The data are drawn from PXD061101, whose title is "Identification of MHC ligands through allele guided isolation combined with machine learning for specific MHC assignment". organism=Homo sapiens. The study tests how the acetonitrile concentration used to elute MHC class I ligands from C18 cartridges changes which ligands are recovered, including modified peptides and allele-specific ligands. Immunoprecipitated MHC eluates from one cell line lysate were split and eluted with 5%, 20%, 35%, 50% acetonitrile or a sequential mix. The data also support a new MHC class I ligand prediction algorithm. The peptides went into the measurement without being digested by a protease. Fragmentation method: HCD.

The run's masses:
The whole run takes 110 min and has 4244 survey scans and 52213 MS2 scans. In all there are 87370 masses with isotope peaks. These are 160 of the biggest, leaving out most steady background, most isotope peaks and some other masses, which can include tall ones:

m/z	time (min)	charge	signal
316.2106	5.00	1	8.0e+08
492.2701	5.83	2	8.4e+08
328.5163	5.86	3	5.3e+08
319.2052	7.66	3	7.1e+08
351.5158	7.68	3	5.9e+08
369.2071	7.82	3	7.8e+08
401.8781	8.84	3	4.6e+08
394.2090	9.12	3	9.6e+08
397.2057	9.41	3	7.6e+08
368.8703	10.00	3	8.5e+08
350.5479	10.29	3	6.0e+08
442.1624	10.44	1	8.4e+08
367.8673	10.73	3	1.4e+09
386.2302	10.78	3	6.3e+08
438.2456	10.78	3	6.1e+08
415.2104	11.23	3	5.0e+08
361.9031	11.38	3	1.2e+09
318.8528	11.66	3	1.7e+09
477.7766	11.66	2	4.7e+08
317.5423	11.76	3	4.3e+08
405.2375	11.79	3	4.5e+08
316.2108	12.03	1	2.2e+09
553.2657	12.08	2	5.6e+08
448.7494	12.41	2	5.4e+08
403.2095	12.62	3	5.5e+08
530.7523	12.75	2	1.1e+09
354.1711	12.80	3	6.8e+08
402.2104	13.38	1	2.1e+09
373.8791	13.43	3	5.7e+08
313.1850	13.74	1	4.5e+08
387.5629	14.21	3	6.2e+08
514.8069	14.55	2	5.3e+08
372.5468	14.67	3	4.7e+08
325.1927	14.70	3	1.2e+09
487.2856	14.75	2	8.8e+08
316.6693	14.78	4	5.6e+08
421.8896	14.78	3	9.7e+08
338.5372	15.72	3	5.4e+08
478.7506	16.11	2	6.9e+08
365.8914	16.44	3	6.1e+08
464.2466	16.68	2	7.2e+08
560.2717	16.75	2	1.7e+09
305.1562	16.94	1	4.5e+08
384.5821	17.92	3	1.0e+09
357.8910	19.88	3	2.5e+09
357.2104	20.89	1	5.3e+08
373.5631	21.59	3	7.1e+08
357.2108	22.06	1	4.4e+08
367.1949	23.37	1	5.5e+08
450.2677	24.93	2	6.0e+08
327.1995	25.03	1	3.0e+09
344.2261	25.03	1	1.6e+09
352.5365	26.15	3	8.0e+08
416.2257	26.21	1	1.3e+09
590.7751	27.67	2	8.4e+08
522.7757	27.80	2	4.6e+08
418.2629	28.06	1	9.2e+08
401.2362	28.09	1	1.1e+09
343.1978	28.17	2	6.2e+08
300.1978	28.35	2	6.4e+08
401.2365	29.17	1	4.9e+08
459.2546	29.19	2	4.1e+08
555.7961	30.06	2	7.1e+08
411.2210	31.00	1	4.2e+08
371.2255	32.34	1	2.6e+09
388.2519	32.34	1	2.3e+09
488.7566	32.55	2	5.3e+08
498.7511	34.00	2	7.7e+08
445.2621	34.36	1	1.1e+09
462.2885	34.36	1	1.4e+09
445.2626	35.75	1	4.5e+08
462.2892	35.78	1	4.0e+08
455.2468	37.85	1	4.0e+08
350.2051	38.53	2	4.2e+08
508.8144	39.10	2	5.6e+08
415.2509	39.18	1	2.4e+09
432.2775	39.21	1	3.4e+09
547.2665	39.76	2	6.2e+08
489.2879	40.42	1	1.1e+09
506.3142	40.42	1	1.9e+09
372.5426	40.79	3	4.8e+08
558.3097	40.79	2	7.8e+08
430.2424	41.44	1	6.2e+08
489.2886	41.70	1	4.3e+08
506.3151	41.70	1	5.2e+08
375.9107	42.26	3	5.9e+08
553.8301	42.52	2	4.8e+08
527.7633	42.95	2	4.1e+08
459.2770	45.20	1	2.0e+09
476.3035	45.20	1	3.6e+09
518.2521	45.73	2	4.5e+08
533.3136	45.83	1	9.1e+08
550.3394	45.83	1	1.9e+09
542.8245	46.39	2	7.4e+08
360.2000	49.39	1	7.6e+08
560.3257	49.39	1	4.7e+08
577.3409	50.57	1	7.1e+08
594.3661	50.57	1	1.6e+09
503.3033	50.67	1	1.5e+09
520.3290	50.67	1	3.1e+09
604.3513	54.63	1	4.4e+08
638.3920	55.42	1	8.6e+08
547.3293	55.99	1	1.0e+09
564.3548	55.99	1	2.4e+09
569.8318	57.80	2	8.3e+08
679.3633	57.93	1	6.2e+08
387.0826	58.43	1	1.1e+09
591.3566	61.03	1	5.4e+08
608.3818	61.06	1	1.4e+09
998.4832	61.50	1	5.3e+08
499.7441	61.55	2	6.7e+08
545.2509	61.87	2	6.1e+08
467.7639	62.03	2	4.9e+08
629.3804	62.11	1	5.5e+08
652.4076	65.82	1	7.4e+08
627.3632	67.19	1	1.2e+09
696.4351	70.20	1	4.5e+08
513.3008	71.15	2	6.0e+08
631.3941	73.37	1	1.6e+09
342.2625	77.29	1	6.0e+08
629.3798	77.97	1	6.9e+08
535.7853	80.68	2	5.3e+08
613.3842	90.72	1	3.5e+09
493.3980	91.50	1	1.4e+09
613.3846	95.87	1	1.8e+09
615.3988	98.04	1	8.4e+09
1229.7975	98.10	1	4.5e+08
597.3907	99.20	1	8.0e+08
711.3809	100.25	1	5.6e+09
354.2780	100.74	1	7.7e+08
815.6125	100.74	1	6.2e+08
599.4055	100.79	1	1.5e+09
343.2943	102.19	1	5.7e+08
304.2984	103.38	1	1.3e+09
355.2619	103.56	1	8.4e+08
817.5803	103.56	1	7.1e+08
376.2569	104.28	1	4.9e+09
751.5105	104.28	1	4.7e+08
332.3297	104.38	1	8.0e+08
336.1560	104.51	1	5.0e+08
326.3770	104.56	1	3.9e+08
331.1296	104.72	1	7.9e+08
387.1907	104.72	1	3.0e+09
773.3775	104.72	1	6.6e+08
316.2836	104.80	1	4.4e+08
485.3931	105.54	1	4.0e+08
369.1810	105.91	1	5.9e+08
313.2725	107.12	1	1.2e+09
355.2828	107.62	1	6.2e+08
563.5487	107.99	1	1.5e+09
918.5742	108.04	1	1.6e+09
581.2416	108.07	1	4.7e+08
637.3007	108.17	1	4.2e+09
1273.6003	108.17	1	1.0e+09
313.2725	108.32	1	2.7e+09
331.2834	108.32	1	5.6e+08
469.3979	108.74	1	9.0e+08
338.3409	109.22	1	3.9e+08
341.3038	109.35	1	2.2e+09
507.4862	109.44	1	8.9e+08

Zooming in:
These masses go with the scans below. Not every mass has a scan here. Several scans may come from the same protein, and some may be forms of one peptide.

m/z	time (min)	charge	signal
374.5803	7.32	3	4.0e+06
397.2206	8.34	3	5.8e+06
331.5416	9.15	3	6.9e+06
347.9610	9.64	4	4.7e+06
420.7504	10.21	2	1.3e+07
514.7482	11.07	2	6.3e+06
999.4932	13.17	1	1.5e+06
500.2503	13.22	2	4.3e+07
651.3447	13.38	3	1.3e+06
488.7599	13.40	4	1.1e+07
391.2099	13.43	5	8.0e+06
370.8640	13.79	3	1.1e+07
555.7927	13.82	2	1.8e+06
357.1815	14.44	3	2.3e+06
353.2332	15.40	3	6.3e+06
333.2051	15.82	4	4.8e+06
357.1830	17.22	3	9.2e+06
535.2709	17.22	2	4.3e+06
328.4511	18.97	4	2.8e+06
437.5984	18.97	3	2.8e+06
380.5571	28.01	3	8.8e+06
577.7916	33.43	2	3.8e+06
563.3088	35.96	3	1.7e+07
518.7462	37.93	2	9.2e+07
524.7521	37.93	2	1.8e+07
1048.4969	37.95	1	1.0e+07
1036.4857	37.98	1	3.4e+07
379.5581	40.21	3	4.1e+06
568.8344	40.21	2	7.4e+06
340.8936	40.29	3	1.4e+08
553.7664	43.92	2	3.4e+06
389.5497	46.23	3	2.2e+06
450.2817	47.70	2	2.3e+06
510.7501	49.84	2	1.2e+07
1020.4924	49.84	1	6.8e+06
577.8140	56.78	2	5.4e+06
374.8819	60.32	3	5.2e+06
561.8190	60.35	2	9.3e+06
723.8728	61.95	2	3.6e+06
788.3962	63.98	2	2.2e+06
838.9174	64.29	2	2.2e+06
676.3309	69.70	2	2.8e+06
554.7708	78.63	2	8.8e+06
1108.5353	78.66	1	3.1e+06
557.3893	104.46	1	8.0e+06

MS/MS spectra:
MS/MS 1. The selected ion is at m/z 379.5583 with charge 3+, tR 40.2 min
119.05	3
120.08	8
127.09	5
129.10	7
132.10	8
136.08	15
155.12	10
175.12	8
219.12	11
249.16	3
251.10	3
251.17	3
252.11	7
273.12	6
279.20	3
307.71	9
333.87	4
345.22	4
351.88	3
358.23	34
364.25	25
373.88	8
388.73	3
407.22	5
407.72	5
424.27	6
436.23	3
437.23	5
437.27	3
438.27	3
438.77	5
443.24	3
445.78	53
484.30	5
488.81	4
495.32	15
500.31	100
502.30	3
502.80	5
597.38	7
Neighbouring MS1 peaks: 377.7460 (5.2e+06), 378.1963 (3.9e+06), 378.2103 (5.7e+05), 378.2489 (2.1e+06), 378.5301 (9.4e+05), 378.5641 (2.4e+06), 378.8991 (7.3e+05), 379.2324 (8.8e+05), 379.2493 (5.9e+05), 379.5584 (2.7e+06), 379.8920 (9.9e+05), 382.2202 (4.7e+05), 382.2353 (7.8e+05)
Likeliest peptide: M[Oxidation]VYLIRVAR
Estimated confidence: 0.99
Other possibilities: none close
From: Kunitz-type protease inhibitor 2 (SPINT2, O43291)
Explained peaks: y1 at 175.12, y3 at 345.22, y4^2 at 251.17, y5^2 at 307.71, y6^2 at 364.25, y7^2 at 445.78, y8^2 at 495.32, y4-NH3 at 484.30, y5-NH3 at 597.38, y7-NH3^2 at 437.27, a2 at 219.12, precursor-CH4SO^3 at 358.23, precursor-NH3^3 at 373.88, Y immonium at 136.08

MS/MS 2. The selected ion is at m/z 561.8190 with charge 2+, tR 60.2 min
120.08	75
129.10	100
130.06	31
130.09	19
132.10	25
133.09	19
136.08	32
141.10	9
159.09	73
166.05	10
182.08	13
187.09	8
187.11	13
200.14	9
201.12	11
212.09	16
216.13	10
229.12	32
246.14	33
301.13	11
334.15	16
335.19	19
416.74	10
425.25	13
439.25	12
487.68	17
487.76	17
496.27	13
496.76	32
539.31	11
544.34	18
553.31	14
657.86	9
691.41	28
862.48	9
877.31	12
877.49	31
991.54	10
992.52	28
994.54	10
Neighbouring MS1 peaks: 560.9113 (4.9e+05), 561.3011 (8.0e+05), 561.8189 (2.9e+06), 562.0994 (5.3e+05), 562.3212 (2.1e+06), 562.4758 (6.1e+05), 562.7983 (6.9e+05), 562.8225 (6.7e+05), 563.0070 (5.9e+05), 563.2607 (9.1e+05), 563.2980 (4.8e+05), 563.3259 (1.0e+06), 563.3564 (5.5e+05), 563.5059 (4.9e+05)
Likeliest peptide: KSKSIFWNL
Estimated confidence: 0.99
Other possibilities: none close
From: Dol-P-Glc:Glc(2)Man(9)GlcNAc(2)-PP-Dol alpha-1,2-glucosyltransferase (ALG10, Q5BKT4)
Explained peaks: y1 at 132.10, y2 at 246.14, y8 at 994.54, b2 at 216.13, b5 at 544.34, b6 at 691.41, b7 at 877.49, b7^2 at 439.25, b8 at 991.54, b8^2 at 496.27, y2-NH3 at 229.12, b8-NH3^2 at 487.76, precursor-NH3^2 at 553.31, int(SI) at 201.12, int(WN) at 301.13, int(FW) at 334.15, F immonium at 120.08, W immonium at 159.09

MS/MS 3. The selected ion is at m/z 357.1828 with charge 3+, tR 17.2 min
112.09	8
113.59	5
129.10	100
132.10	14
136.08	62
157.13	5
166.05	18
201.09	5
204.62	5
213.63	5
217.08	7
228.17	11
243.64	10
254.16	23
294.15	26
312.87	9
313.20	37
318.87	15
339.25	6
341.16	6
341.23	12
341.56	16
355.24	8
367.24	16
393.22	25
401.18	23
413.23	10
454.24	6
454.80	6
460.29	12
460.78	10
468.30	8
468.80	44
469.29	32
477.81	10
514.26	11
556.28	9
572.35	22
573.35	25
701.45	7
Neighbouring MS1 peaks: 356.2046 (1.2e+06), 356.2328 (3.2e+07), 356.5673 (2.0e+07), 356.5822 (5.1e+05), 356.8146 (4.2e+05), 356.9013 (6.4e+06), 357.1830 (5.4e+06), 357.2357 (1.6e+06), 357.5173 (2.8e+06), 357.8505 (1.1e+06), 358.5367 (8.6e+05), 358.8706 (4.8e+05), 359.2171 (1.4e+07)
Likeliest peptide: DERIYVKM[Oxidation]
Estimated confidence: 0.99
Other possibilities: none close
From: U6 snRNA-associated Sm-like protein LSm3 (LSM3, P62310)
Explained peaks: y1 at 166.05, y2 at 294.15, y3 at 393.22, y4 at 556.28, y6^2 at 413.23, b3 at 401.18, b3^2 at 201.09, b4 at 514.26, a2 at 217.08, R-NH3 immonium at 112.09, Y immonium at 136.08

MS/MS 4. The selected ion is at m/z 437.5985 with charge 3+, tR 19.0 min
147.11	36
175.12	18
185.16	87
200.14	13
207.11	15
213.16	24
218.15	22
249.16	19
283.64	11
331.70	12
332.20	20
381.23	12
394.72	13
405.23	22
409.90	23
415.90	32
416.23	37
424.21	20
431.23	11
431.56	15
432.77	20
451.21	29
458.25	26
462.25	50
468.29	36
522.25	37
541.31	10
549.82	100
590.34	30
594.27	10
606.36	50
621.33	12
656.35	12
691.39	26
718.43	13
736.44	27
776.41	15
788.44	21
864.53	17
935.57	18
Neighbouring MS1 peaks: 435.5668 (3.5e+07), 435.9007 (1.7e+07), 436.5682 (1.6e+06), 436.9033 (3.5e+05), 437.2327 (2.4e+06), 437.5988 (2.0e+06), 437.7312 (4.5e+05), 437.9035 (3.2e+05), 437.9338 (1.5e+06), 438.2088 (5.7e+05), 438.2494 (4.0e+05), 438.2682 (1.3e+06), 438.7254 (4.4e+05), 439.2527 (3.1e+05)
Likeliest peptide: VLYAKNKYLAK
Estimated confidence: 0.99
Other possibilities: none close
From: Protein arginine N-methyltransferase 3 (PRMT3, O60678)
Explained peaks: y1 at 147.11, y2 at 218.15, y6 at 736.44, y7 at 864.53, y7^2 at 432.77, y8 at 935.57, y8^2 at 468.29, y9^2 at 549.82, y10^2 at 606.36, b2 at 213.16, y2-H2O at 200.14, y9-NH3^2 at 541.31, a2 at 185.16
Apparently also in the isolation window: RM[Oxidation]FAPTKTWR [z=3] - y1 at 175.12, b3 at 451.21, y3 at 462.25, b4 at 522.25, y4 at 590.34, y5 at 691.39, y6 at 788.44

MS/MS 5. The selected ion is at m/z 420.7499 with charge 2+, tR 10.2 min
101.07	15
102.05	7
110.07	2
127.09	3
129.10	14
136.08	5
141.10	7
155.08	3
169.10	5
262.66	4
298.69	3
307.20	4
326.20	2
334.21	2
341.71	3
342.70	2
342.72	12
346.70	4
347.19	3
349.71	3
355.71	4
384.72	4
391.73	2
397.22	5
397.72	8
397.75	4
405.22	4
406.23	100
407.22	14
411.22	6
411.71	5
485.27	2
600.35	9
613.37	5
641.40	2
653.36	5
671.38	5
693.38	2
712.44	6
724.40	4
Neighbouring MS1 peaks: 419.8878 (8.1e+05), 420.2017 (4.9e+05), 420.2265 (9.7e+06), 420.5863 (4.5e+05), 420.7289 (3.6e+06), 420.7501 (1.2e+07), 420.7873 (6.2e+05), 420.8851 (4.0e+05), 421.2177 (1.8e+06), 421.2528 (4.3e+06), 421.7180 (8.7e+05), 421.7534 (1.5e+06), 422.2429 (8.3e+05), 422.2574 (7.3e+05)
Likeliest peptide: QVSVAPAGL-[Amidated]
Estimated confidence: 0.45
Other possibilities: KLNAGQIP 0.10
From: Kinesin-like protein KIF26A (KIF26A, Q9ULI4), if the peptide is right
Explained peaks under the best match: y7 at 613.37, y8 at 712.44, b5 at 485.27, b7 at 653.36, a1 at 101.07

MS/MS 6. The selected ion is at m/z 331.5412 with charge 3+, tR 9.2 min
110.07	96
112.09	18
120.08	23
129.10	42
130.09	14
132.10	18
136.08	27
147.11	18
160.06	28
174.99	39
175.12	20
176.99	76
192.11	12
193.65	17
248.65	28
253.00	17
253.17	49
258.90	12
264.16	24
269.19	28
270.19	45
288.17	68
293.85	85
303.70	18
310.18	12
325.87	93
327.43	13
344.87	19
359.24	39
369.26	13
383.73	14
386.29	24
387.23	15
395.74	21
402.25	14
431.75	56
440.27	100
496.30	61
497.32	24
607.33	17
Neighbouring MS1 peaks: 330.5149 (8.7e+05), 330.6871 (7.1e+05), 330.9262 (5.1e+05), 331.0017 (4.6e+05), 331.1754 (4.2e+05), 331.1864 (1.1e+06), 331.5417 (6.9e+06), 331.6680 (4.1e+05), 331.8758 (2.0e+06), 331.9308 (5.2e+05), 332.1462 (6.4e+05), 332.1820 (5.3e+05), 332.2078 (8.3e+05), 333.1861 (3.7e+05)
Likeliest peptide: LRVQHRAL
Estimated confidence: 0.99
Other possibilities: none close
From: Helicase MOV-10 (MOV10, Q9HCE1)
Explained peaks: y1 at 132.10, y3 at 359.24, y4 at 496.30, y4^2 at 248.65, y7^2 at 440.27, y7^3 at 293.85, b2 at 270.19, b3 at 369.26, b4 at 497.32, b6^2 at 395.74, y5-NH3 at 607.33, y7-NH3^2 at 431.75, b2-NH3 at 253.17, b6-NH3^2 at 387.23, precursor-NH3^3 at 325.87, H immonium at 110.07, R-NH3 immonium at 112.09

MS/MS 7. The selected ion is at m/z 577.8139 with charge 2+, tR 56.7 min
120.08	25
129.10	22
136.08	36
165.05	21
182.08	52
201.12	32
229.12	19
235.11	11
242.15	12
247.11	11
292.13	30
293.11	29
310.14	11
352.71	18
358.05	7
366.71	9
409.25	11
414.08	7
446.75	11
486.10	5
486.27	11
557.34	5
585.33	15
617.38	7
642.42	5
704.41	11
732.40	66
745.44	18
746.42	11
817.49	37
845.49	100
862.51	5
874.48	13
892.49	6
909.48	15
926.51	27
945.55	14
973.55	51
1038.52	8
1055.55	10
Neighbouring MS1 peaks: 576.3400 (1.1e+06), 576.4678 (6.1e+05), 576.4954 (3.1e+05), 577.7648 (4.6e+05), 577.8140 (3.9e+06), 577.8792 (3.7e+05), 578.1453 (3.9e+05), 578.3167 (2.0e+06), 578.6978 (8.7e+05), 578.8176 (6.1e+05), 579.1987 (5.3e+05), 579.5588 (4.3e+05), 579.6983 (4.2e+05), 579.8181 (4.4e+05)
Likeliest peptide: VETRVFLQY
Estimated confidence: 0.99
Other possibilities: none close
From: Guanine nucleotide-binding protein subunit alpha-13 (GNA13, Q14344)
Explained peaks: y1 at 182.08, y2 at 310.14, y7 at 926.51, y8 at 1055.55, b2 at 229.12, b4 at 486.27, b5 at 585.33, b6 at 732.40, b6^2 at 366.71, b7 at 845.49, b8 at 973.55, y2-H2O at 292.13, y2-NH3 at 293.11, y7-NH3 at 909.48, y8-NH3 at 1038.52, a2 at 201.12, a5 at 557.34, a6 at 704.41, a7 at 817.49, a8 at 945.55, int(LQ) at 242.15, F immonium at 120.08, Y immonium at 136.08

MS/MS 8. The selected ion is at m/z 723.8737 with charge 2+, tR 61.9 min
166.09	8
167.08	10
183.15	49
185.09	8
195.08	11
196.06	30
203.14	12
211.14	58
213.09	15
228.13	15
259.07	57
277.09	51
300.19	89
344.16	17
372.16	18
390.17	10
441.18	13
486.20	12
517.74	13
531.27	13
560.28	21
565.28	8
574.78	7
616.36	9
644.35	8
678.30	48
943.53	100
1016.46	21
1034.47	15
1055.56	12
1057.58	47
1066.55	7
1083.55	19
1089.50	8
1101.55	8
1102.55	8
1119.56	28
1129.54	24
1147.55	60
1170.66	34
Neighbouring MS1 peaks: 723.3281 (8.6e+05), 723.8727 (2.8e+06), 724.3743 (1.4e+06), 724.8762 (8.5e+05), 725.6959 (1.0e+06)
Likeliest peptide: EM[Oxidation]INPYRNLPLA
Estimated confidence: 0.99
Other possibilities: none close
From: Large neutral amino acids transporter small subunit 1 (SLC7A5, Q01650)
Explained peaks: y2 at 203.14, y3 at 300.19, y8 at 943.53, y9 at 1057.58, y10 at 1170.66, b2 at 277.09, b3 at 390.17, b8 at 1034.47, b8^2 at 517.74, b9 at 1147.55, b2-CH4SO at 213.09, b2-H2O at 259.07, b3-H2O at 372.16, b4-H2O at 486.20, b8-H2O at 1016.46, b9-CH4SO at 1083.55, b9-H2O at 1129.54, b9-H2O^2 at 565.28, a9 at 1119.56, int(LP-CO) at 183.15, int(LP) at 211.14, int(IN) at 228.13, int(NPYR) at 531.27, int(PYRNL) at 644.35

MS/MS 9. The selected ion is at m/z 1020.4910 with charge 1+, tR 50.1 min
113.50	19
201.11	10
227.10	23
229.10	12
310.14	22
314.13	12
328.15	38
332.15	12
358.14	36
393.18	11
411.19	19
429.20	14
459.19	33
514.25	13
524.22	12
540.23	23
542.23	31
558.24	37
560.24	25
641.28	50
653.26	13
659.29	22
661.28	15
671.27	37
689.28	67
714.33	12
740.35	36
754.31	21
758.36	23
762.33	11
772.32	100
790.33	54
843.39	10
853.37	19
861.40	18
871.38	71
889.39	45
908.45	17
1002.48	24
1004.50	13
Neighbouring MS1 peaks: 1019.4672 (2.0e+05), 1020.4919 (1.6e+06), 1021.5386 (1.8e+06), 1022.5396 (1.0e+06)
Likeliest peptide: MPETTETVL
Estimated confidence: 0.99
Other possibilities: none close
From: HLA class II histocompatibility antigen, DP alpha 1 chain (HLA-DPA1, P20036)
Explained peaks: b2 at 229.10, b3 at 358.14, b4 at 459.19, b5 at 560.24, b6 at 689.28, b7 at 790.33, b5-H2O at 542.23, b6-H2O at 671.27, b7-H2O at 772.32, b8-H2O at 871.38, a2 at 201.11, a6 at 661.28, a7 at 762.33, precursor-H2O at 1002.48, int(PE) at 227.10, int(PET-H2O) at 310.14, int(ETT-H2O) at 314.13, int(PET) at 328.15, int(ETT) at 332.15, int(PETT) at 429.20, int(PETTE) at 558.24, int(PETTET) at 659.29

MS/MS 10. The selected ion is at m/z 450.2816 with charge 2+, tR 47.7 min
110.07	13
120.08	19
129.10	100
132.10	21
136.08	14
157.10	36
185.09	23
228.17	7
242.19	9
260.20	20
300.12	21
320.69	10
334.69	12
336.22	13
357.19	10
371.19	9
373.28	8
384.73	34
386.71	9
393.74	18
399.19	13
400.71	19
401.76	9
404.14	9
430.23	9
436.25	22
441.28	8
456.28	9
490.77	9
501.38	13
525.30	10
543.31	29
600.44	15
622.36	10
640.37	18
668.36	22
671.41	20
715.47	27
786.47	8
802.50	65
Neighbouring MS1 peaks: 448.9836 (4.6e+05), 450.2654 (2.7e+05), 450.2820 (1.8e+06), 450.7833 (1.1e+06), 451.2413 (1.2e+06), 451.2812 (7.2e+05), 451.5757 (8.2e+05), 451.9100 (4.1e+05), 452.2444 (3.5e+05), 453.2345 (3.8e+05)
Likeliest peptide: PSDVKLKL
Estimated confidence: 0.99
Other possibilities: none close
From: Helicase MOV-10 (MOV10, Q9HCE1)
Explained peaks: y1 at 132.10, y2 at 260.20, y3 at 373.28, y4 at 501.38, y5 at 600.44, y6 at 715.47, y7 at 802.50, y7^2 at 401.76, b2 at 185.09, b3 at 300.12, b4 at 399.19, b6 at 640.37, b6^2 at 320.69, b7^2 at 384.73, y2-H2O at 242.19, b6-H2O at 622.36, a2 at 157.10, a4 at 371.19, precursor-H2O^2 at 441.28, int(VK) at 228.17, int(SDVK) at 430.23, int(DVKL) at 456.28

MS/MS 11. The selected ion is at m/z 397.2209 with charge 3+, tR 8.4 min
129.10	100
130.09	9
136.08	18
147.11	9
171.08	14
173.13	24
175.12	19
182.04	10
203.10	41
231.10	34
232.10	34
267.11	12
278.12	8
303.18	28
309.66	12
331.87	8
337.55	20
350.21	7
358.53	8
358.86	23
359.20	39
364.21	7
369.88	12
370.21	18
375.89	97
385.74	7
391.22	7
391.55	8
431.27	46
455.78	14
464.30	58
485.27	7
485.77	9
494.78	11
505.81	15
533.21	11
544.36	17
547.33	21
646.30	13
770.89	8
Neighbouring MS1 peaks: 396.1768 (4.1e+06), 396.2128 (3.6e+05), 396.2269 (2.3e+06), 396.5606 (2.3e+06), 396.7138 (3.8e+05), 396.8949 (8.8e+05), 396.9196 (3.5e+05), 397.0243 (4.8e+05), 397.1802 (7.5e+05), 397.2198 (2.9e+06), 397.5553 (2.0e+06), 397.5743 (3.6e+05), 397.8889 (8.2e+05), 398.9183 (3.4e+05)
Likeliest peptide: DM[Oxidation]NRLLKQR
Estimated confidence: 0.99
Other possibilities: none close
From: Kinesin-like protein KIF21A (KIF21A, Q7Z4S6)
Explained peaks: y1 at 175.12, y2 at 303.18, y3 at 431.27, y4 at 544.36, y7^2 at 464.30, b4 at 533.21, b4^2 at 267.11, b5 at 646.30, y7-NH3^2 at 455.78, precursor-CH4SO^3 at 375.89, precursor-H2O^3 at 391.22, precursor-NH3^3 at 391.55

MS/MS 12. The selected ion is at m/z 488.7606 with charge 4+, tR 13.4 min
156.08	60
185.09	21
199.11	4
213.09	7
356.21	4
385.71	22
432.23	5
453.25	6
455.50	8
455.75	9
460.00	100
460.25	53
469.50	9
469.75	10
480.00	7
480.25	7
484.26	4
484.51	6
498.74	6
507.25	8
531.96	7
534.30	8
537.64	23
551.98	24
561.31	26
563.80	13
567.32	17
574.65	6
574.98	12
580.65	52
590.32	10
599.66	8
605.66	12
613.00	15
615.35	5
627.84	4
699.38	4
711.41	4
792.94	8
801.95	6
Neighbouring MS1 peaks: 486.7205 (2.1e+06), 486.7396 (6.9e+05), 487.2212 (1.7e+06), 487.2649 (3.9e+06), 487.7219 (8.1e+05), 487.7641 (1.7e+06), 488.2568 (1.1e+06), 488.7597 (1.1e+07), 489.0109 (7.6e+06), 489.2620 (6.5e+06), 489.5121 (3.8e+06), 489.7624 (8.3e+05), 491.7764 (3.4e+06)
Likeliest peptide: DPETRVKIQDAHRLHH
Estimated confidence: 0.99
Other possibilities: none close
From: WD repeat-containing protein 1 (WDR1, O75083)
Explained peaks: y1 at 156.08, y5 at 699.38, y6^2 at 385.71, y8^2 at 507.25, y9^2 at 563.80, y10^2 at 627.84, y13^3 at 537.64, y14^3 at 580.65, y15^3 at 613.00, y15^4 at 460.00, b2 at 213.09, b9^2 at 534.30, b15^3 at 599.66, y8-NH3^2 at 498.74, a2 at 185.09, precursor-H2O^4 at 484.26, precursor-NH3^4 at 484.51, int(PETRVK) at 711.41, y15^4 isotope at 460.25

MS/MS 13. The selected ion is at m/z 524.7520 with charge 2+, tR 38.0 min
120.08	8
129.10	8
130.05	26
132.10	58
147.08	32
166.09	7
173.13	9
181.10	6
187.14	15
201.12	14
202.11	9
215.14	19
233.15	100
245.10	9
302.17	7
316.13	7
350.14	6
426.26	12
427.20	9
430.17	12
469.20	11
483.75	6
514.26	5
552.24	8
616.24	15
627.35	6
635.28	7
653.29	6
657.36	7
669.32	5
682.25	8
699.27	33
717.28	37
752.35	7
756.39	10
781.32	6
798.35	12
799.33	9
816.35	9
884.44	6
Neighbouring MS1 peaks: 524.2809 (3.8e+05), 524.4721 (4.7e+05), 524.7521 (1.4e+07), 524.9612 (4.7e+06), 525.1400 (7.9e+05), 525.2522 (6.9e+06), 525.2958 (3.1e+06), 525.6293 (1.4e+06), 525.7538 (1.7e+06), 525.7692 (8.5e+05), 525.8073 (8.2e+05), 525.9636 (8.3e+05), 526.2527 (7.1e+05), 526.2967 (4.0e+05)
Likeliest peptide: M[Oxidation]PANGETVTL
Estimated confidence: 0.99
Other possibilities: none close
From: Integrator complex subunit 11 (INTS11, Q5TA45)
Explained peaks: y1 at 132.10, y2 at 233.15, b2 at 245.10, b3 at 316.13, b4 at 430.17, b6 at 616.24, b7 at 717.28, b8 at 816.35, y2-H2O at 215.14, b2-CH4SO at 181.10, b6-CH4SO at 552.24, b7-CH4SO at 653.29, b7-H2O at 699.27, b8-CH4SO at 752.35, b8-H2O at 798.35, b8-NH3 at 799.33, int(TV-CO) at 173.13, int(TV) at 201.12, int(TVT) at 302.17, int(PANGE) at 469.20

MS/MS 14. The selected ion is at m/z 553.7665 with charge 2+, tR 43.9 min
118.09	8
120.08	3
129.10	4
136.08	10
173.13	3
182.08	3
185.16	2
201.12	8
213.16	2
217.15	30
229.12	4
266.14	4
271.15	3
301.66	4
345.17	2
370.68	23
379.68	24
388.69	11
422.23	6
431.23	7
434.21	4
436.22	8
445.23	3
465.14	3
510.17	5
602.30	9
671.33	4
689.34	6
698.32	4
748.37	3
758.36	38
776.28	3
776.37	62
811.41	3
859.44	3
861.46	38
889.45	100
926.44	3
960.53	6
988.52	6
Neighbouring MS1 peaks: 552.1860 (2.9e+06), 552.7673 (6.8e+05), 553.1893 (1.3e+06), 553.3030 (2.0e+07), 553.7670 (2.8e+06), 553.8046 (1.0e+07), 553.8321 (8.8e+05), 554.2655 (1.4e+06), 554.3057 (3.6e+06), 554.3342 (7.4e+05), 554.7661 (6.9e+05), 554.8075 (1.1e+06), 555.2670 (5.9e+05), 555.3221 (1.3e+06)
Likeliest peptide: unassigned

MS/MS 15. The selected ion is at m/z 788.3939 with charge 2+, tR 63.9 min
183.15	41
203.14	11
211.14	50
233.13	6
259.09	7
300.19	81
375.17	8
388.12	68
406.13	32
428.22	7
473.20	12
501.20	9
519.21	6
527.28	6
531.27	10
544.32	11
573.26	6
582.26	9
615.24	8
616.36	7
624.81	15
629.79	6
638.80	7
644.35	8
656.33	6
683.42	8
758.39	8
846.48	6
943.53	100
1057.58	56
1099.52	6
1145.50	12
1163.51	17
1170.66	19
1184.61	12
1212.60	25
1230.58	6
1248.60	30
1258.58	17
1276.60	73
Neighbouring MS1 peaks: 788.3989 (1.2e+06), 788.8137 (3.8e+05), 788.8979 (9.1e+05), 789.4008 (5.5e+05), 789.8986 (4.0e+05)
Relative to scan 8, this peptide measures about 129.04 Da heavier. Shared peaks include scan 8's y2, y3, y8, y9 and y10. Moved by the same mass, divided by the ion's charge: that scan's b2 to 406.13 (b3 here), b3 to 519.21 (b4 here), b8 to 1163.51 (b9 here), b8^2 to 582.26 (b9^2 here), b9 to 1276.60 (b10 here).
Likeliest peptide: EEM[Oxidation]INPYRNLPLA
Estimated confidence: 0.99
Other possibilities: none close
From: Large neutral amino acids transporter small subunit 1 (SLC7A5, Q01650)
Explained peaks: y2 at 203.14, y3 at 300.19, y6 at 683.42, y7 at 846.48, y8 at 943.53, y9 at 1057.58, y10 at 1170.66, b2 at 259.09, b3 at 406.13, b4 at 519.21, b9 at 1163.51, b9^2 at 582.26, b10 at 1276.60, b10^2 at 638.80, b3-H2O at 388.12, b4-H2O at 501.20, b5-H2O at 615.24, b9-CH4SO at 1099.52, b9-H2O at 1145.50, b9-H2O^2 at 573.26, b10-CH4SO at 1212.60, b10-H2O at 1258.58, b10-H2O^2 at 629.79, a10 at 1248.60, int(LP-CO) at 183.15, int(LP) at 211.14, int(M[Oxidation]IN) at 375.17, int(NPYR) at 531.27, int(PYRNL) at 644.35

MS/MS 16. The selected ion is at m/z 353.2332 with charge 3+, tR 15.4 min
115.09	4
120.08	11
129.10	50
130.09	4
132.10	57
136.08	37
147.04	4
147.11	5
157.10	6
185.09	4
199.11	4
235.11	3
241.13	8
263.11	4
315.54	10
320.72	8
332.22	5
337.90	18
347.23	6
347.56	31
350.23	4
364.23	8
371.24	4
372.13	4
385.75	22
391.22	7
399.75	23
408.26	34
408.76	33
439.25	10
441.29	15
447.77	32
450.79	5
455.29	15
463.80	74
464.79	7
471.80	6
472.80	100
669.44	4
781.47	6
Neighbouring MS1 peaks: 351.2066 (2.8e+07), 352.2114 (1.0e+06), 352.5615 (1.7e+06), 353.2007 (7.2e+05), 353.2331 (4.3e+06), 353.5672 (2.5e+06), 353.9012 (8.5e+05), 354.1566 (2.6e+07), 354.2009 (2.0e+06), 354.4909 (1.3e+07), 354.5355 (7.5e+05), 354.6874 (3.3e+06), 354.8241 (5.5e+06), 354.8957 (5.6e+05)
Likeliest peptide: TRILRSAKL
Estimated confidence: 0.99
Other possibilities: none close
From: Retinoblastoma-like protein 1 (RBL1, P28749)
Explained peaks: y1 at 132.10, b3 at 371.24, b5^2 at 320.72, b6^2 at 364.23, b7^2 at 399.75, b8^2 at 463.80, y6-H2O at 669.44, b2-NH3 at 241.13, b7-NH3 at 781.47, b8-NH3^2 at 455.29, precursor-H2O^3 at 347.23, precursor-NH3^3 at 347.56

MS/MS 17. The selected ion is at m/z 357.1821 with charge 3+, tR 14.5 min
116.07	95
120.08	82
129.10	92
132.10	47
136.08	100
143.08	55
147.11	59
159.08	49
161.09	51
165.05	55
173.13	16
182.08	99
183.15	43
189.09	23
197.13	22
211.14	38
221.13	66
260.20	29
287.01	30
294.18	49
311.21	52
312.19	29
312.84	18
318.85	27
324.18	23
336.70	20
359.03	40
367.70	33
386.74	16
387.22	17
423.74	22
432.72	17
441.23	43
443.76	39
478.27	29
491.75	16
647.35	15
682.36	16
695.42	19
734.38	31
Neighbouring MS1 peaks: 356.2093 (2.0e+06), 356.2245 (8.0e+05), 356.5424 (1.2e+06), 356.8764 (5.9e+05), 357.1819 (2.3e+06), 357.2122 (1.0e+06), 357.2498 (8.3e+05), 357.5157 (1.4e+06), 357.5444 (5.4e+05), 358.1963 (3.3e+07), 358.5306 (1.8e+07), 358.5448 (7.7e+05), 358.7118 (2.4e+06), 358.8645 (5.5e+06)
Likeliest peptide: STFSHKTVY
Estimated confidence: 0.99
Other possibilities: none close
From: Transmembrane emp24 domain-containing protein 3 (TMED3, Q9Y3Q3)
Explained peaks: y1 at 182.08, y5 at 647.35, y5^2 at 324.18, y6 at 734.38, y6^2 at 367.70, y7^2 at 441.23, y8^2 at 491.75, b2 at 189.09, y7-NH3^2 at 432.72, a2 at 161.09, F immonium at 120.08, Y immonium at 136.08

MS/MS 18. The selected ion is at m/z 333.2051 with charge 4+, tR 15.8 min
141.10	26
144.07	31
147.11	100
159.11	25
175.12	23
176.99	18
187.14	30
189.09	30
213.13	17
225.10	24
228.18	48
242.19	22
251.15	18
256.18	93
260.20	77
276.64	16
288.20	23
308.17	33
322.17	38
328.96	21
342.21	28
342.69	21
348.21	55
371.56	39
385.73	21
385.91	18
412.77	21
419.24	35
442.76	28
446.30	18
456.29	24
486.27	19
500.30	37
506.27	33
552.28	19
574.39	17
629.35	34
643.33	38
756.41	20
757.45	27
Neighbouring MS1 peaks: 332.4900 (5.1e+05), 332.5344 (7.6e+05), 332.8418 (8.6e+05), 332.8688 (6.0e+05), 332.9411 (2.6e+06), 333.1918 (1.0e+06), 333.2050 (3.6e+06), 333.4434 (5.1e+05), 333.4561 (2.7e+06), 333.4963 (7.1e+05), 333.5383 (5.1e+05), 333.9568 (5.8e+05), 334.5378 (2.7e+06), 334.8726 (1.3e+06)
Likeliest peptide: RVYSHLKSVLK
Estimated confidence: 0.99
Other possibilities: none close
From: Integrator complex subunit 11 (INTS11, Q5TA45)
Explained peaks: y1 at 147.11, y2 at 260.20, y4 at 446.30, y5 at 574.39, y7^2 at 412.77, y8^2 at 456.29, b2 at 256.18, b3 at 419.24, b4 at 506.27, b5 at 643.33, b5^2 at 322.17, b6 at 756.41, b7^2 at 442.76, b8^2 at 486.27, y2-H2O at 242.19, a2 at 228.18, int(SH) at 225.10, int(HL) at 251.15

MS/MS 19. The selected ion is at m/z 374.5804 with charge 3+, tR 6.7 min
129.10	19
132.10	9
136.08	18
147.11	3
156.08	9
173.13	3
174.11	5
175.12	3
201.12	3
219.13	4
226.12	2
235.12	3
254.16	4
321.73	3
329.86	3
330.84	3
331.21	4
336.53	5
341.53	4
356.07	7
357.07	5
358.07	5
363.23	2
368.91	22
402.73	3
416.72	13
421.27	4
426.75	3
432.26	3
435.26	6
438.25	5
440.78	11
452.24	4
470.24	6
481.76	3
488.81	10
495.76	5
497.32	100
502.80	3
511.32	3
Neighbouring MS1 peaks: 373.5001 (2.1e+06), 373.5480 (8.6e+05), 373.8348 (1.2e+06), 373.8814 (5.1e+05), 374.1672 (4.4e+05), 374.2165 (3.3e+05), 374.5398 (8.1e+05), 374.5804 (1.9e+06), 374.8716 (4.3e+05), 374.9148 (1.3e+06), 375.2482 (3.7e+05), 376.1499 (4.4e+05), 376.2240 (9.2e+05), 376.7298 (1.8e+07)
Likeliest peptide: KIVLRRHLS
Estimated confidence: 0.85
Other possibilities: none close
Explained peaks: y2 at 219.13, y7^2 at 440.78, y8^2 at 497.32, y2-H2O at 201.12, y7-NH3^2 at 432.26, y8-NH3^2 at 488.81, precursor-NH3^3 at 368.91

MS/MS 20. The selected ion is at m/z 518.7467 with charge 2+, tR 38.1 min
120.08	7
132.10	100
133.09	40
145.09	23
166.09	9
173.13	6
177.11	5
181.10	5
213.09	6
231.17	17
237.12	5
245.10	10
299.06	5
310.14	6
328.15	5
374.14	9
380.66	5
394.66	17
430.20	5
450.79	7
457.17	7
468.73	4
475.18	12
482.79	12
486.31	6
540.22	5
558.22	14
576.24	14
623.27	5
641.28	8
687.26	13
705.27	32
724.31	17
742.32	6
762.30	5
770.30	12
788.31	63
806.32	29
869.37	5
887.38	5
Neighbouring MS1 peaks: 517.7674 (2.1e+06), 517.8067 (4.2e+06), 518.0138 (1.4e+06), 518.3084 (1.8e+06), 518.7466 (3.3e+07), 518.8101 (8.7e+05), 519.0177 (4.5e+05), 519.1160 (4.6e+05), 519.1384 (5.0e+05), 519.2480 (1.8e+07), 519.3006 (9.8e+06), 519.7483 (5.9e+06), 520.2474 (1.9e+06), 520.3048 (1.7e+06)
Compared with scan 9, the neutral mass is about 16.00 Da heavier. Shifted by that mass: that scan's b2 to 245.10, b3 to 374.14, b4 to 475.18, b5 to 576.24, b6 to 705.27.
Likeliest peptide: M[Oxidation]PETTETVL
Estimated confidence: 0.98
Other possibilities: none close
From: HLA class II histocompatibility antigen, DP alpha 1 chain (HLA-DPA1, P20036)
Explained peaks: y1 at 132.10, y2 at 231.17, b2 at 245.10, b3 at 374.14, b4 at 475.18, b5 at 576.24, b6 at 705.27, b7 at 806.32, b2-CH4SO at 181.10, b3-CH4SO at 310.14, b4-H2O at 457.17, b5-H2O at 558.22, b6-CH4SO at 641.28, b6-H2O at 687.26, b7-CH4SO at 742.32, b7-H2O at 788.31, b8-H2O at 887.38, int(PET) at 328.15

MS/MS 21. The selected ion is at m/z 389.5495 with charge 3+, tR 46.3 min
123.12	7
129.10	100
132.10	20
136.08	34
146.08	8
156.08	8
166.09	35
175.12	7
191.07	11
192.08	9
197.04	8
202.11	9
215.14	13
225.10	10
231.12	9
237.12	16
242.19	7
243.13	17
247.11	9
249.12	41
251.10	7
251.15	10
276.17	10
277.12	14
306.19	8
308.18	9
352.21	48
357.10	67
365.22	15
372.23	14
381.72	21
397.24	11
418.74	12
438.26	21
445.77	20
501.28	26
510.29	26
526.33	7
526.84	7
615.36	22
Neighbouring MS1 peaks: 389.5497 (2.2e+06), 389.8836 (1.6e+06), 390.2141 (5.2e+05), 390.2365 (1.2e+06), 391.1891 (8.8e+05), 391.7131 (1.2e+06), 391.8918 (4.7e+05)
Likeliest peptide: FEFKHIKAF
Estimated confidence: 0.99
Other possibilities: none close
From: Integrator complex subunit 11 (INTS11, Q5TA45)
Explained peaks: y1 at 166.09, y2 at 237.12, y3 at 365.22, y5 at 615.36, y5^2 at 308.18, y6^2 at 372.23, y7^2 at 445.77, y8^2 at 510.29, b2 at 277.12, b8^2 at 501.28, a2 at 249.12

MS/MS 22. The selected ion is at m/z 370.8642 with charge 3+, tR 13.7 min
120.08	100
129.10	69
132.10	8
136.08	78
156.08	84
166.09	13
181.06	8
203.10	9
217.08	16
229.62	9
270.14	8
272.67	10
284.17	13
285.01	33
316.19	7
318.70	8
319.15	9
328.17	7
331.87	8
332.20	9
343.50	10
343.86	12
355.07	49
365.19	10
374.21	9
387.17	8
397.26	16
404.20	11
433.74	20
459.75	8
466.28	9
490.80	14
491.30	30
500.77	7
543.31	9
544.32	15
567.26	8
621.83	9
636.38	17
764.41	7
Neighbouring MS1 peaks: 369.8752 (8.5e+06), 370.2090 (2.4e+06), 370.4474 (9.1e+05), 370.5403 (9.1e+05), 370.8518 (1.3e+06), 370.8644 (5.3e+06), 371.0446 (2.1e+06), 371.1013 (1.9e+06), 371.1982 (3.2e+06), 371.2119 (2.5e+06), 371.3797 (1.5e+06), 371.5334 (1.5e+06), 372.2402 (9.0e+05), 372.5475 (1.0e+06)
Likeliest peptide: KAM[Oxidation]GYFLKH
Estimated confidence: 0.99
Other possibilities: none close
From: Lipopolysaccharide-responsive and beige-like anchor protein (LRBA, P50851)
Explained peaks: y1 at 156.08, y2 at 284.17, y3 at 397.26, y4 at 544.32, y4^2 at 272.67, y6 at 764.41, b4 at 404.20, b5 at 567.26, b4-NH3 at 387.17, precursor-NH3^3 at 365.19, F immonium at 120.08, Y immonium at 136.08

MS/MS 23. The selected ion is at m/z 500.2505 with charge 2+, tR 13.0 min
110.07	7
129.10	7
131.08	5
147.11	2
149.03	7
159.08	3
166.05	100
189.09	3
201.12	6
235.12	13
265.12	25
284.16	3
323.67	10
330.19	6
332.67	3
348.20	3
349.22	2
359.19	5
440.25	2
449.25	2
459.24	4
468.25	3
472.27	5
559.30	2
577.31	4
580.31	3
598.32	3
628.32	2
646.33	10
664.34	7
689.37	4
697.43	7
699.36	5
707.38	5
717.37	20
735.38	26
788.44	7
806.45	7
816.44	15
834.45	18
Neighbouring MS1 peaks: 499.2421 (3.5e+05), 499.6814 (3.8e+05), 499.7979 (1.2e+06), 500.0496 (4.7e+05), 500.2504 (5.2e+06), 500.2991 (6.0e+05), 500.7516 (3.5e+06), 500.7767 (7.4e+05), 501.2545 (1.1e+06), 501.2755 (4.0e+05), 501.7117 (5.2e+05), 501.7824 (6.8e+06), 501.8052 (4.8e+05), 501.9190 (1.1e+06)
Likeliest peptide: HPLTQSAVM[Oxidation]
Estimated confidence: 0.99
Other possibilities: none close
From: Cytochrome b-245 chaperone 1 (CYBC1, Q9BQA9)
Explained peaks: y1 at 166.05, y2 at 265.12, b2 at 235.12, b3 at 348.20, b4 at 449.25, b5 at 577.31, b6 at 664.34, b6^2 at 332.67, b7 at 735.38, b8 at 834.45, y2-CH4SO at 201.12, b3-H2O at 330.19, b5-H2O at 559.30, b6-H2O at 646.33, b6-H2O^2 at 323.67, b7-H2O at 717.37, b7-H2O^2 at 359.19, b8-H2O at 816.44, a7 at 707.38, a8 at 806.45, precursor-CH4SO^2 at 468.25, int(SA-CO) at 131.08, int(SA) at 159.08, int(PLTQ) at 440.25, int(PLTQSA) at 598.32, H immonium at 110.07

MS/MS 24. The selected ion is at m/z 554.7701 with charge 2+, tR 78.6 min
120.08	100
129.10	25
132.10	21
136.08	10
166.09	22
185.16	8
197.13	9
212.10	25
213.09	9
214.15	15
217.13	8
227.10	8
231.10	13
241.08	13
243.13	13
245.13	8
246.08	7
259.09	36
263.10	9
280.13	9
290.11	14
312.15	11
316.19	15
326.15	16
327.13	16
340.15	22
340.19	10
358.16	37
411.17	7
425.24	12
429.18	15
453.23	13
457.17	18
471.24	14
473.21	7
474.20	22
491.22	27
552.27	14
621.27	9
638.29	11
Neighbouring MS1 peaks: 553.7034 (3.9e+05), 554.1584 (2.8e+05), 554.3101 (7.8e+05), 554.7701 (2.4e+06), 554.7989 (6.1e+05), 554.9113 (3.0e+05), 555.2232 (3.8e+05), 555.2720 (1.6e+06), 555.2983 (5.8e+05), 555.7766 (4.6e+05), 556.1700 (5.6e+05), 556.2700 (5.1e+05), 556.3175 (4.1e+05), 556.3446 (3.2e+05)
Likeliest peptide: EEVIFPNNF
Estimated confidence: 0.99
Other possibilities: none close
From: Retinoblastoma-like protein 1 (RBL1, P28749)
Explained peaks: y1 at 166.09, y2 at 280.13, y4 at 491.22, y5 at 638.29, b2 at 259.09, b3 at 358.16, b4 at 471.24, y2-NH3 at 263.10, y4-H2O at 473.21, y4-NH3 at 474.20, y5-NH3 at 621.27, b2-H2O at 241.08, b3-H2O at 340.15, b4-H2O at 453.23, a2 at 231.10, int(PN) at 212.10, int(FP-CO) at 217.13, int(FP) at 245.13, int(PNN) at 326.15, F immonium at 120.08

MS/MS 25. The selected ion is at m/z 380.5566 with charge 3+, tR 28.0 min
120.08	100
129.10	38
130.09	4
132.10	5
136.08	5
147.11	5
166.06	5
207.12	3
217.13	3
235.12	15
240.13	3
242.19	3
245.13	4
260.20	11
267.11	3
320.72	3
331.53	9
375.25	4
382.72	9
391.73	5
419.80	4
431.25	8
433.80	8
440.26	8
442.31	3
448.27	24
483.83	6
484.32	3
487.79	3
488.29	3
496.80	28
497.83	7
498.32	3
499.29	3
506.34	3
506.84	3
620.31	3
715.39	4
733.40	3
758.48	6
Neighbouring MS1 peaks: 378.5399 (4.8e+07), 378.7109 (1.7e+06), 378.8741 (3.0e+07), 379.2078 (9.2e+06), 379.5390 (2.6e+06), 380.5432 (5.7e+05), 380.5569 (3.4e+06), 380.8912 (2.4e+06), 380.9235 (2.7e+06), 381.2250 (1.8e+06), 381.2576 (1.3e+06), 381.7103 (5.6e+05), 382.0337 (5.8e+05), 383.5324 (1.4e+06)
Likeliest peptide: FPHEQKIKL
Estimated confidence: 0.99
Other possibilities: none close
From: Torsin-1B (TOR1B, O14657)
Explained peaks: y1 at 132.10, y2 at 260.20, y6 at 758.48, y7^2 at 448.27, y8^2 at 496.80, y8^3 at 331.53, b2 at 245.13, y2-H2O at 242.19, y8-H2O^2 at 487.79, y8-NH3^2 at 488.29, a2 at 217.13, int(PH-CO) at 207.12, int(PH) at 235.12, int(HE) at 267.11, int(EQKI) at 499.29, int(PHEQK) at 620.31, int(PHEQKI) at 733.40, F immonium at 120.08

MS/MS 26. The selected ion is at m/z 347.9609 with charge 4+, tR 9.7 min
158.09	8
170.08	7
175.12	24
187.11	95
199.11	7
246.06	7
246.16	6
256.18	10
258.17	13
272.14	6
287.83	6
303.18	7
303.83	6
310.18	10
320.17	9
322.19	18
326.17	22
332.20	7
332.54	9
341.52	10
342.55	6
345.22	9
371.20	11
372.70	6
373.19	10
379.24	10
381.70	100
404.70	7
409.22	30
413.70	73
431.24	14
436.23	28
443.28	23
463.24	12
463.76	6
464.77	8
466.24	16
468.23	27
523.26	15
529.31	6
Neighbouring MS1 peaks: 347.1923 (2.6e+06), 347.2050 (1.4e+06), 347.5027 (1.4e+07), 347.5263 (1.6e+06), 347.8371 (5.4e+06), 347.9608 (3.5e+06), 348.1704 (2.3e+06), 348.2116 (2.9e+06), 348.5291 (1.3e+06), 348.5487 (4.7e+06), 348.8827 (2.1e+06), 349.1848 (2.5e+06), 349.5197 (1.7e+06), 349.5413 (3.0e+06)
Likeliest peptide: RVYNGRLKVQR
Estimated confidence: 0.90
Other possibilities: none close
From: Cilia- and flagella-associated protein 298 (CFAP298, P57076)
Explained peaks: y1 at 175.12, y2 at 303.18, b2 at 256.18, y1-NH3 at 158.09
Apparently also in the isolation window: DVRM[Oxidation]GGSFR [z=3] - y2 at 322.19, b3 at 371.20, y3 at 409.22, y4 at 466.24, y5 at 523.26

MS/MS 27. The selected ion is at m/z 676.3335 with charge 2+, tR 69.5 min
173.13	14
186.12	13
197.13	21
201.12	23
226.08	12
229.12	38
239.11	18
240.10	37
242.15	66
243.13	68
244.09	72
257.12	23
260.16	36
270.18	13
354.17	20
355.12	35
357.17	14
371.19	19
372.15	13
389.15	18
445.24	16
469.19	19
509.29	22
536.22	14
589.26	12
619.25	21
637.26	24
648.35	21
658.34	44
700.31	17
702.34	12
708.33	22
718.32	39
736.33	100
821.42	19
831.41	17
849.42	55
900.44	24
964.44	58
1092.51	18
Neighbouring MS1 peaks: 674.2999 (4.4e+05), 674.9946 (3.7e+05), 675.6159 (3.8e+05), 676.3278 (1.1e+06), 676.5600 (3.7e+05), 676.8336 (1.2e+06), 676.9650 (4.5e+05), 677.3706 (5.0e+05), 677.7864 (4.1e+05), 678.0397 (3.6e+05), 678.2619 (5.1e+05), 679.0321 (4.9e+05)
Likeliest peptide: FPM[Oxidation]GSTVLDQQL
Estimated confidence: 0.98
Other possibilities: none close
From: WD repeat-containing protein 1 (WDR1, O75083)
Explained peaks: y2 at 260.16, b5 at 536.22, b6 at 637.26, b7 at 736.33, b8 at 849.42, b9 at 964.44, b10 at 1092.51, y2-H2O at 242.15, y2-NH3 at 243.13, y3-NH3 at 371.19, b6-H2O at 619.25, b7-H2O at 718.32, b8-H2O at 831.41, b9-CH4SO at 900.44, a7 at 708.33, a8 at 821.42, int(TV-CO) at 173.13, int(TV) at 201.12, int(LD) at 229.12, int(DQ) at 244.09, int(QQ) at 257.12, int(LDQ) at 357.17, int(DQQ) at 372.15, int(PM[Oxidation]GS) at 389.15, int(PM[Oxidation]GSTV) at 589.26

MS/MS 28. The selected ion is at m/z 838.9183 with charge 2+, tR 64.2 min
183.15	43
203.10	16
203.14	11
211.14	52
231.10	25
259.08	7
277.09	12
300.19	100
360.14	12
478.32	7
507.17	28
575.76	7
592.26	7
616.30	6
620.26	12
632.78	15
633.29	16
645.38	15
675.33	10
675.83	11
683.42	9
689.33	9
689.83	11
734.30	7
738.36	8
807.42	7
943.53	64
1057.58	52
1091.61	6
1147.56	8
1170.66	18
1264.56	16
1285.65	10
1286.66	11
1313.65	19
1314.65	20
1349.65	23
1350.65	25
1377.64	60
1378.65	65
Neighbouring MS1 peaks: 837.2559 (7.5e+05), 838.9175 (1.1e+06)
Relative to scan 15, this peptide measures about 101.05 Da heavier. The peaks in common include that scan's y2, y3, y6, y8, y9 and y10. Shifted by that mass, divided by the ion's charge: scan 15's b2 to 360.14 (b3 here), b3 to 507.17 (b4 here), b4 to 620.26 (b5 here), b9 to 1264.56 (b10 here), b9^2 to 632.78 (b10^2 here).
Likeliest peptide: TEEM[Oxidation]INPYRNLPLA
Estimated confidence: 0.99
Other possibilities: none close
From: Large neutral amino acids transporter small subunit 1 (SLC7A5, Q01650)
Explained peaks: y2 at 203.14, y3 at 300.19, y6 at 683.42, y8 at 943.53, y9 at 1057.58, y10 at 1170.66, b2 at 231.10, b3 at 360.14, b4 at 507.17, b5 at 620.26, b6 at 734.30, b9^2 at 575.76, b10 at 1264.56, b10^2 at 632.78, b11 at 1377.64, b11^2 at 689.33, b11-CH4SO at 1313.65, a2 at 203.10, a5 at 592.26, a11 at 1349.65, int(LP-CO) at 183.15, int(LP) at 211.14, int(EM[Oxidation]-H2O) at 259.08, int(EM[Oxidation]) at 277.09, b10^2 isotope at 633.29, b11^2 isotope at 689.83, b11-CH4SO isotope at 1314.65, a11 isotope at 1350.65, b11 isotope at 1378.65

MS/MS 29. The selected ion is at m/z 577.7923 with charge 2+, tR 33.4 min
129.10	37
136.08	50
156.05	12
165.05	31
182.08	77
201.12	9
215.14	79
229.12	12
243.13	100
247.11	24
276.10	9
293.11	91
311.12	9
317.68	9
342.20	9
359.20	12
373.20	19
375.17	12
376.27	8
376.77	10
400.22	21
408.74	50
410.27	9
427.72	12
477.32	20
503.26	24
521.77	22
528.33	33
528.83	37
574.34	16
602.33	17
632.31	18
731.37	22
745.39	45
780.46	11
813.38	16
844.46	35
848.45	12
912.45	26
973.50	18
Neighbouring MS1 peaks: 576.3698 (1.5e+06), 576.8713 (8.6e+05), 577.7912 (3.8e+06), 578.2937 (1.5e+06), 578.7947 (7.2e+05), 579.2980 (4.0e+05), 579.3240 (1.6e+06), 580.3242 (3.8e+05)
Likeliest peptide: LEVKM[Oxidation]QVEY
Estimated confidence: 0.99
Other possibilities: none close
From: Integrator complex subunit 11 (INTS11, Q5TA45)
Explained peaks: y1 at 182.08, y2 at 311.12, y6 at 813.38, y7 at 912.45, b2 at 243.13, b3 at 342.20, b6 at 745.39, b6^2 at 373.20, b7 at 844.46, b8 at 973.50, y2-H2O at 293.11, y7-CH4SO at 848.45, b7-CH4SO at 780.46, a2 at 215.14, int(EV-CO) at 201.12, int(EV) at 229.12, int(M[Oxidation]Q) at 276.10, int(M[Oxidation]QV) at 375.17, int(VKM[Oxidation]Q) at 503.26, Y immonium at 136.08

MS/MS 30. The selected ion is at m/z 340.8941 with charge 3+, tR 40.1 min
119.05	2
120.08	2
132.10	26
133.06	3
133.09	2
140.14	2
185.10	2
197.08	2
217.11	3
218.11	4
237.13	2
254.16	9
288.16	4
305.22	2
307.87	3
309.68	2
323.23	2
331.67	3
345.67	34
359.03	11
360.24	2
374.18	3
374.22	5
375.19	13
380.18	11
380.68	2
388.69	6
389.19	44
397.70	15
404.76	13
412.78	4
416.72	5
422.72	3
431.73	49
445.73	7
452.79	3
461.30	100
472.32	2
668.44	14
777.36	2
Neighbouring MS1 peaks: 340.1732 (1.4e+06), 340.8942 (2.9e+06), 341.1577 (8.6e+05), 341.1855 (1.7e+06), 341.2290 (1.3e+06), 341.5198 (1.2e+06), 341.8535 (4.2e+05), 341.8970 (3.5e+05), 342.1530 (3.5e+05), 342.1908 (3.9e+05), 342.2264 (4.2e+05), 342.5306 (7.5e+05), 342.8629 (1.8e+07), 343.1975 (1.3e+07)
Likeliest peptide: VPRPVLRAL
Estimated confidence: 0.99
Other possibilities: none close
From: ATP-dependent RNA helicase DDX24 (DDX24, Q9GZR7)
Explained peaks: y1 at 132.10, y4 at 472.32, y6 at 668.44, y7^2 at 412.78, y8^2 at 461.30, y8^3 at 307.87, y8-NH3^2 at 452.79

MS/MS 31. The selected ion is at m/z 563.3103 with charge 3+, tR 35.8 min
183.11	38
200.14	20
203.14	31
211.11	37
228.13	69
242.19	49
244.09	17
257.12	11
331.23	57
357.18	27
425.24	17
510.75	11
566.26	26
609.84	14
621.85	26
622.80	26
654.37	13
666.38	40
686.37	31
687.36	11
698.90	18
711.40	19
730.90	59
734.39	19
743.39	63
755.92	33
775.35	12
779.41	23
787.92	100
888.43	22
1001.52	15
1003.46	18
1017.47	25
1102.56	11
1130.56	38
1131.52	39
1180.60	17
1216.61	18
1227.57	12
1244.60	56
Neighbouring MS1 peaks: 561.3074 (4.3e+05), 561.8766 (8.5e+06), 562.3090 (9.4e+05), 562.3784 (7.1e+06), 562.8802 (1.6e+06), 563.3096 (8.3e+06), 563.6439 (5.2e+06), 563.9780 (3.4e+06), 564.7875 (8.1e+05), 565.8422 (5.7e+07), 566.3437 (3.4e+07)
Likeliest peptide: INEIRQM[Oxidation]SGAQIKIA
Estimated confidence: 0.99
Other possibilities: none close
From: Poly(rC)-binding protein 2 (PCBP2, Q15366) (or a close relative)
Explained peaks: y2 at 203.14, y3 at 331.23, y11^2 at 609.84, y12^2 at 666.38, y13^2 at 730.90, y14^2 at 787.92, b2 at 228.13, b3 at 357.18, b11 at 1244.60, b11^2 at 622.80, b13^2 at 743.39, y13-CH4SO^2 at 698.90, y14-CH4SO^2 at 755.92, y14-NH3^2 at 779.41, b2-NH3 at 211.11, b11-CH4SO at 1180.60, b11-NH3 at 1227.57, b13-H2O^2 at 734.39, a2 at 200.14, a11 at 1216.61, int(IK) at 242.19, int(NE) at 244.09, int(GAQ) at 257.12

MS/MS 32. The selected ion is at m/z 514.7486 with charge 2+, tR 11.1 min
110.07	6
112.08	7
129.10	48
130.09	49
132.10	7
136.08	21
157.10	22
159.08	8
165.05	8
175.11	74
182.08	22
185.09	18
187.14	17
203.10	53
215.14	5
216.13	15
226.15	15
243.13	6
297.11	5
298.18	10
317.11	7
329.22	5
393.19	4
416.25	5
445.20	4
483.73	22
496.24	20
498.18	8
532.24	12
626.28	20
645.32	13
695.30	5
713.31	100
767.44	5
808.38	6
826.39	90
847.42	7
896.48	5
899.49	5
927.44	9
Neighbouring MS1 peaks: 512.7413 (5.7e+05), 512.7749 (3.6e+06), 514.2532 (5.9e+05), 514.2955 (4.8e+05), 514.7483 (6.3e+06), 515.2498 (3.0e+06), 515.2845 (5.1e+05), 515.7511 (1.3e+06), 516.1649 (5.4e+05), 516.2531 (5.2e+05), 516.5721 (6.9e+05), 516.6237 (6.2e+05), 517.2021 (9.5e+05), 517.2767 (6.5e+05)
Likeliest peptide: TTISKSGGDY
Estimated confidence: 0.99
Other possibilities: none close
From: Large neutral amino acids transporter small subunit 1 (SLC7A5, Q01650) (or a close relative)
Explained peaks: y1 at 182.08, y2 at 297.11, y5 at 498.18, y6 at 626.28, y7 at 713.31, y8 at 826.39, y9 at 927.44, b2 at 203.10, b9 at 847.42, y7-H2O at 695.30, y8-H2O at 808.38, b2-H2O at 185.09, b3-H2O at 298.18, a2 at 175.11, int(TI-CO) at 187.14, int(TI) at 215.14, int(SK) at 216.13, int(SGGD) at 317.11, int(ISK) at 329.22, int(ISKS) at 416.25, Y immonium at 136.08

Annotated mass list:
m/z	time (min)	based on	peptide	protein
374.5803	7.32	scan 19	KIVLRRHLS	-
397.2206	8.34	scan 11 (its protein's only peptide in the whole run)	DM[Oxidation]NRLLKQR	KIF21A (rests on one peptide)
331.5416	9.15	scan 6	LRVQHRAL	MOV10
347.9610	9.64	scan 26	RVYNGRLKVQR	CFAP298
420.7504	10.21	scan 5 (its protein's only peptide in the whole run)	QVSVAPAGL-[Amidated] (only a guess)	KIF26A, if the peptide is right (rests on one peptide)
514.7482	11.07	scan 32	TTISKSGGDY	SLC7A5 (or a close relative)
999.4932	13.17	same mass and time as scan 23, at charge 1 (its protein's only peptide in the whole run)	HPLTQSAVM[Oxidation]	CYBC1 (rests on one peptide)
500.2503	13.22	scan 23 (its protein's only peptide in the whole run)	HPLTQSAVM[Oxidation]	CYBC1 (rests on one peptide)
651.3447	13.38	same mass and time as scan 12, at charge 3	DPETRVKIQDAHRLHH	WDR1
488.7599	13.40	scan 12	DPETRVKIQDAHRLHH	WDR1
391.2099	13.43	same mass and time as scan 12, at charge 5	DPETRVKIQDAHRLHH	WDR1
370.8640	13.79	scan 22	KAM[Oxidation]GYFLKH	LRBA
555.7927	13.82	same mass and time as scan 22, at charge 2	KAM[Oxidation]GYFLKH	LRBA
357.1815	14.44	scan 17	STFSHKTVY	TMED3
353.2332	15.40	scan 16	TRILRSAKL	RBL1
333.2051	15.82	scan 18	RVYSHLKSVLK	INTS11
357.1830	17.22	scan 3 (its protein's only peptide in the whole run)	DERIYVKM[Oxidation]	LSM3 (rests on one peptide)
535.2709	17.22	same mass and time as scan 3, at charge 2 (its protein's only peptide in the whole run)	DERIYVKM[Oxidation]	LSM3 (rests on one peptide)
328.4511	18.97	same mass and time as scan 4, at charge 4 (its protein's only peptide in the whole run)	VLYAKNKYLAK	PRMT3 (rests on one peptide)
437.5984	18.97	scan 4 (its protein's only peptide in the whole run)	VLYAKNKYLAK	PRMT3 (rests on one peptide)
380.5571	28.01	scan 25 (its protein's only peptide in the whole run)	FPHEQKIKL	TOR1B (rests on one peptide)
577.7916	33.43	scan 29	LEVKM[Oxidation]QVEY	INTS11
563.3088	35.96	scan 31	INEIRQM[Oxidation]SGAQIKIA	PCBP2 (or a close relative)
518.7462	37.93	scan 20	M[Oxidation]PETTETVL	HLA-DPA1
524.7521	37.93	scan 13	M[Oxidation]PANGETVTL	INTS11
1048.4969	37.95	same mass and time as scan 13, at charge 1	M[Oxidation]PANGETVTL	INTS11
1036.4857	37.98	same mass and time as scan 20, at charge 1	M[Oxidation]PETTETVL	HLA-DPA1
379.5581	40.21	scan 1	M[Oxidation]VYLIRVAR	SPINT2
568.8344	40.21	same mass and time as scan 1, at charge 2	M[Oxidation]VYLIRVAR	SPINT2
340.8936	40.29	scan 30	VPRPVLRAL	DDX24
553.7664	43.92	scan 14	no label	-
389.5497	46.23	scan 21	FEFKHIKAF	INTS11
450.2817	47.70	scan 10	PSDVKLKL	MOV10
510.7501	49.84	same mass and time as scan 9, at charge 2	MPETTETVL	HLA-DPA1
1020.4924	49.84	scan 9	MPETTETVL	HLA-DPA1
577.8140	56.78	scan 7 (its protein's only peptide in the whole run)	VETRVFLQY	GNA13 (rests on one peptide)
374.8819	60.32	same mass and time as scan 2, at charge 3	KSKSIFWNL	ALG10
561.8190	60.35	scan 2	KSKSIFWNL	ALG10
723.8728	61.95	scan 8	EM[Oxidation]INPYRNLPLA	SLC7A5
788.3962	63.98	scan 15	EEM[Oxidation]INPYRNLPLA	SLC7A5
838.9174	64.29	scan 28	TEEM[Oxidation]INPYRNLPLA	SLC7A5
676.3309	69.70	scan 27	FPM[Oxidation]GSTVLDQQL	WDR1
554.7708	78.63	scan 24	EEVIFPNNF	RBL1
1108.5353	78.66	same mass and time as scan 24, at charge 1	EEVIFPNNF	RBL1
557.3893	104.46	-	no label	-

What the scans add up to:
- Scans 6 and 10: 2 peptides of Helicase MOV-10 (MOV10, Q9HCE1). These scans cover residues 454-461 and 485-492 of its 1003 residues.
- Scans 8, 15, 28 and 32: 4 peptides of Large neutral amino acids transporter small subunit 1 (SLC7A5, Q01650). These scans cover residues 108-117 and 264-277 of its 507 residues. 1 of the peptides could also come from a close relative.
- Scans 12 and 27: 2 peptides of WD repeat-containing protein 1 (WDR1, O75083). These scans cover residues 272-283 and 563-578 of its 606 residues.
- Scans 13, 18, 21 and 29: 4 peptides of Integrator complex subunit 11 (INTS11, Q5TA45). These scans cover residues 300-308, 378-386, 437-446 and 529-539 of its 600 residues.
- Scans 16 and 24: 2 peptides of Retinoblastoma-like protein 1 (RBL1, P28749). These scans cover residues 88-96 and 589-597 of its 1068 residues.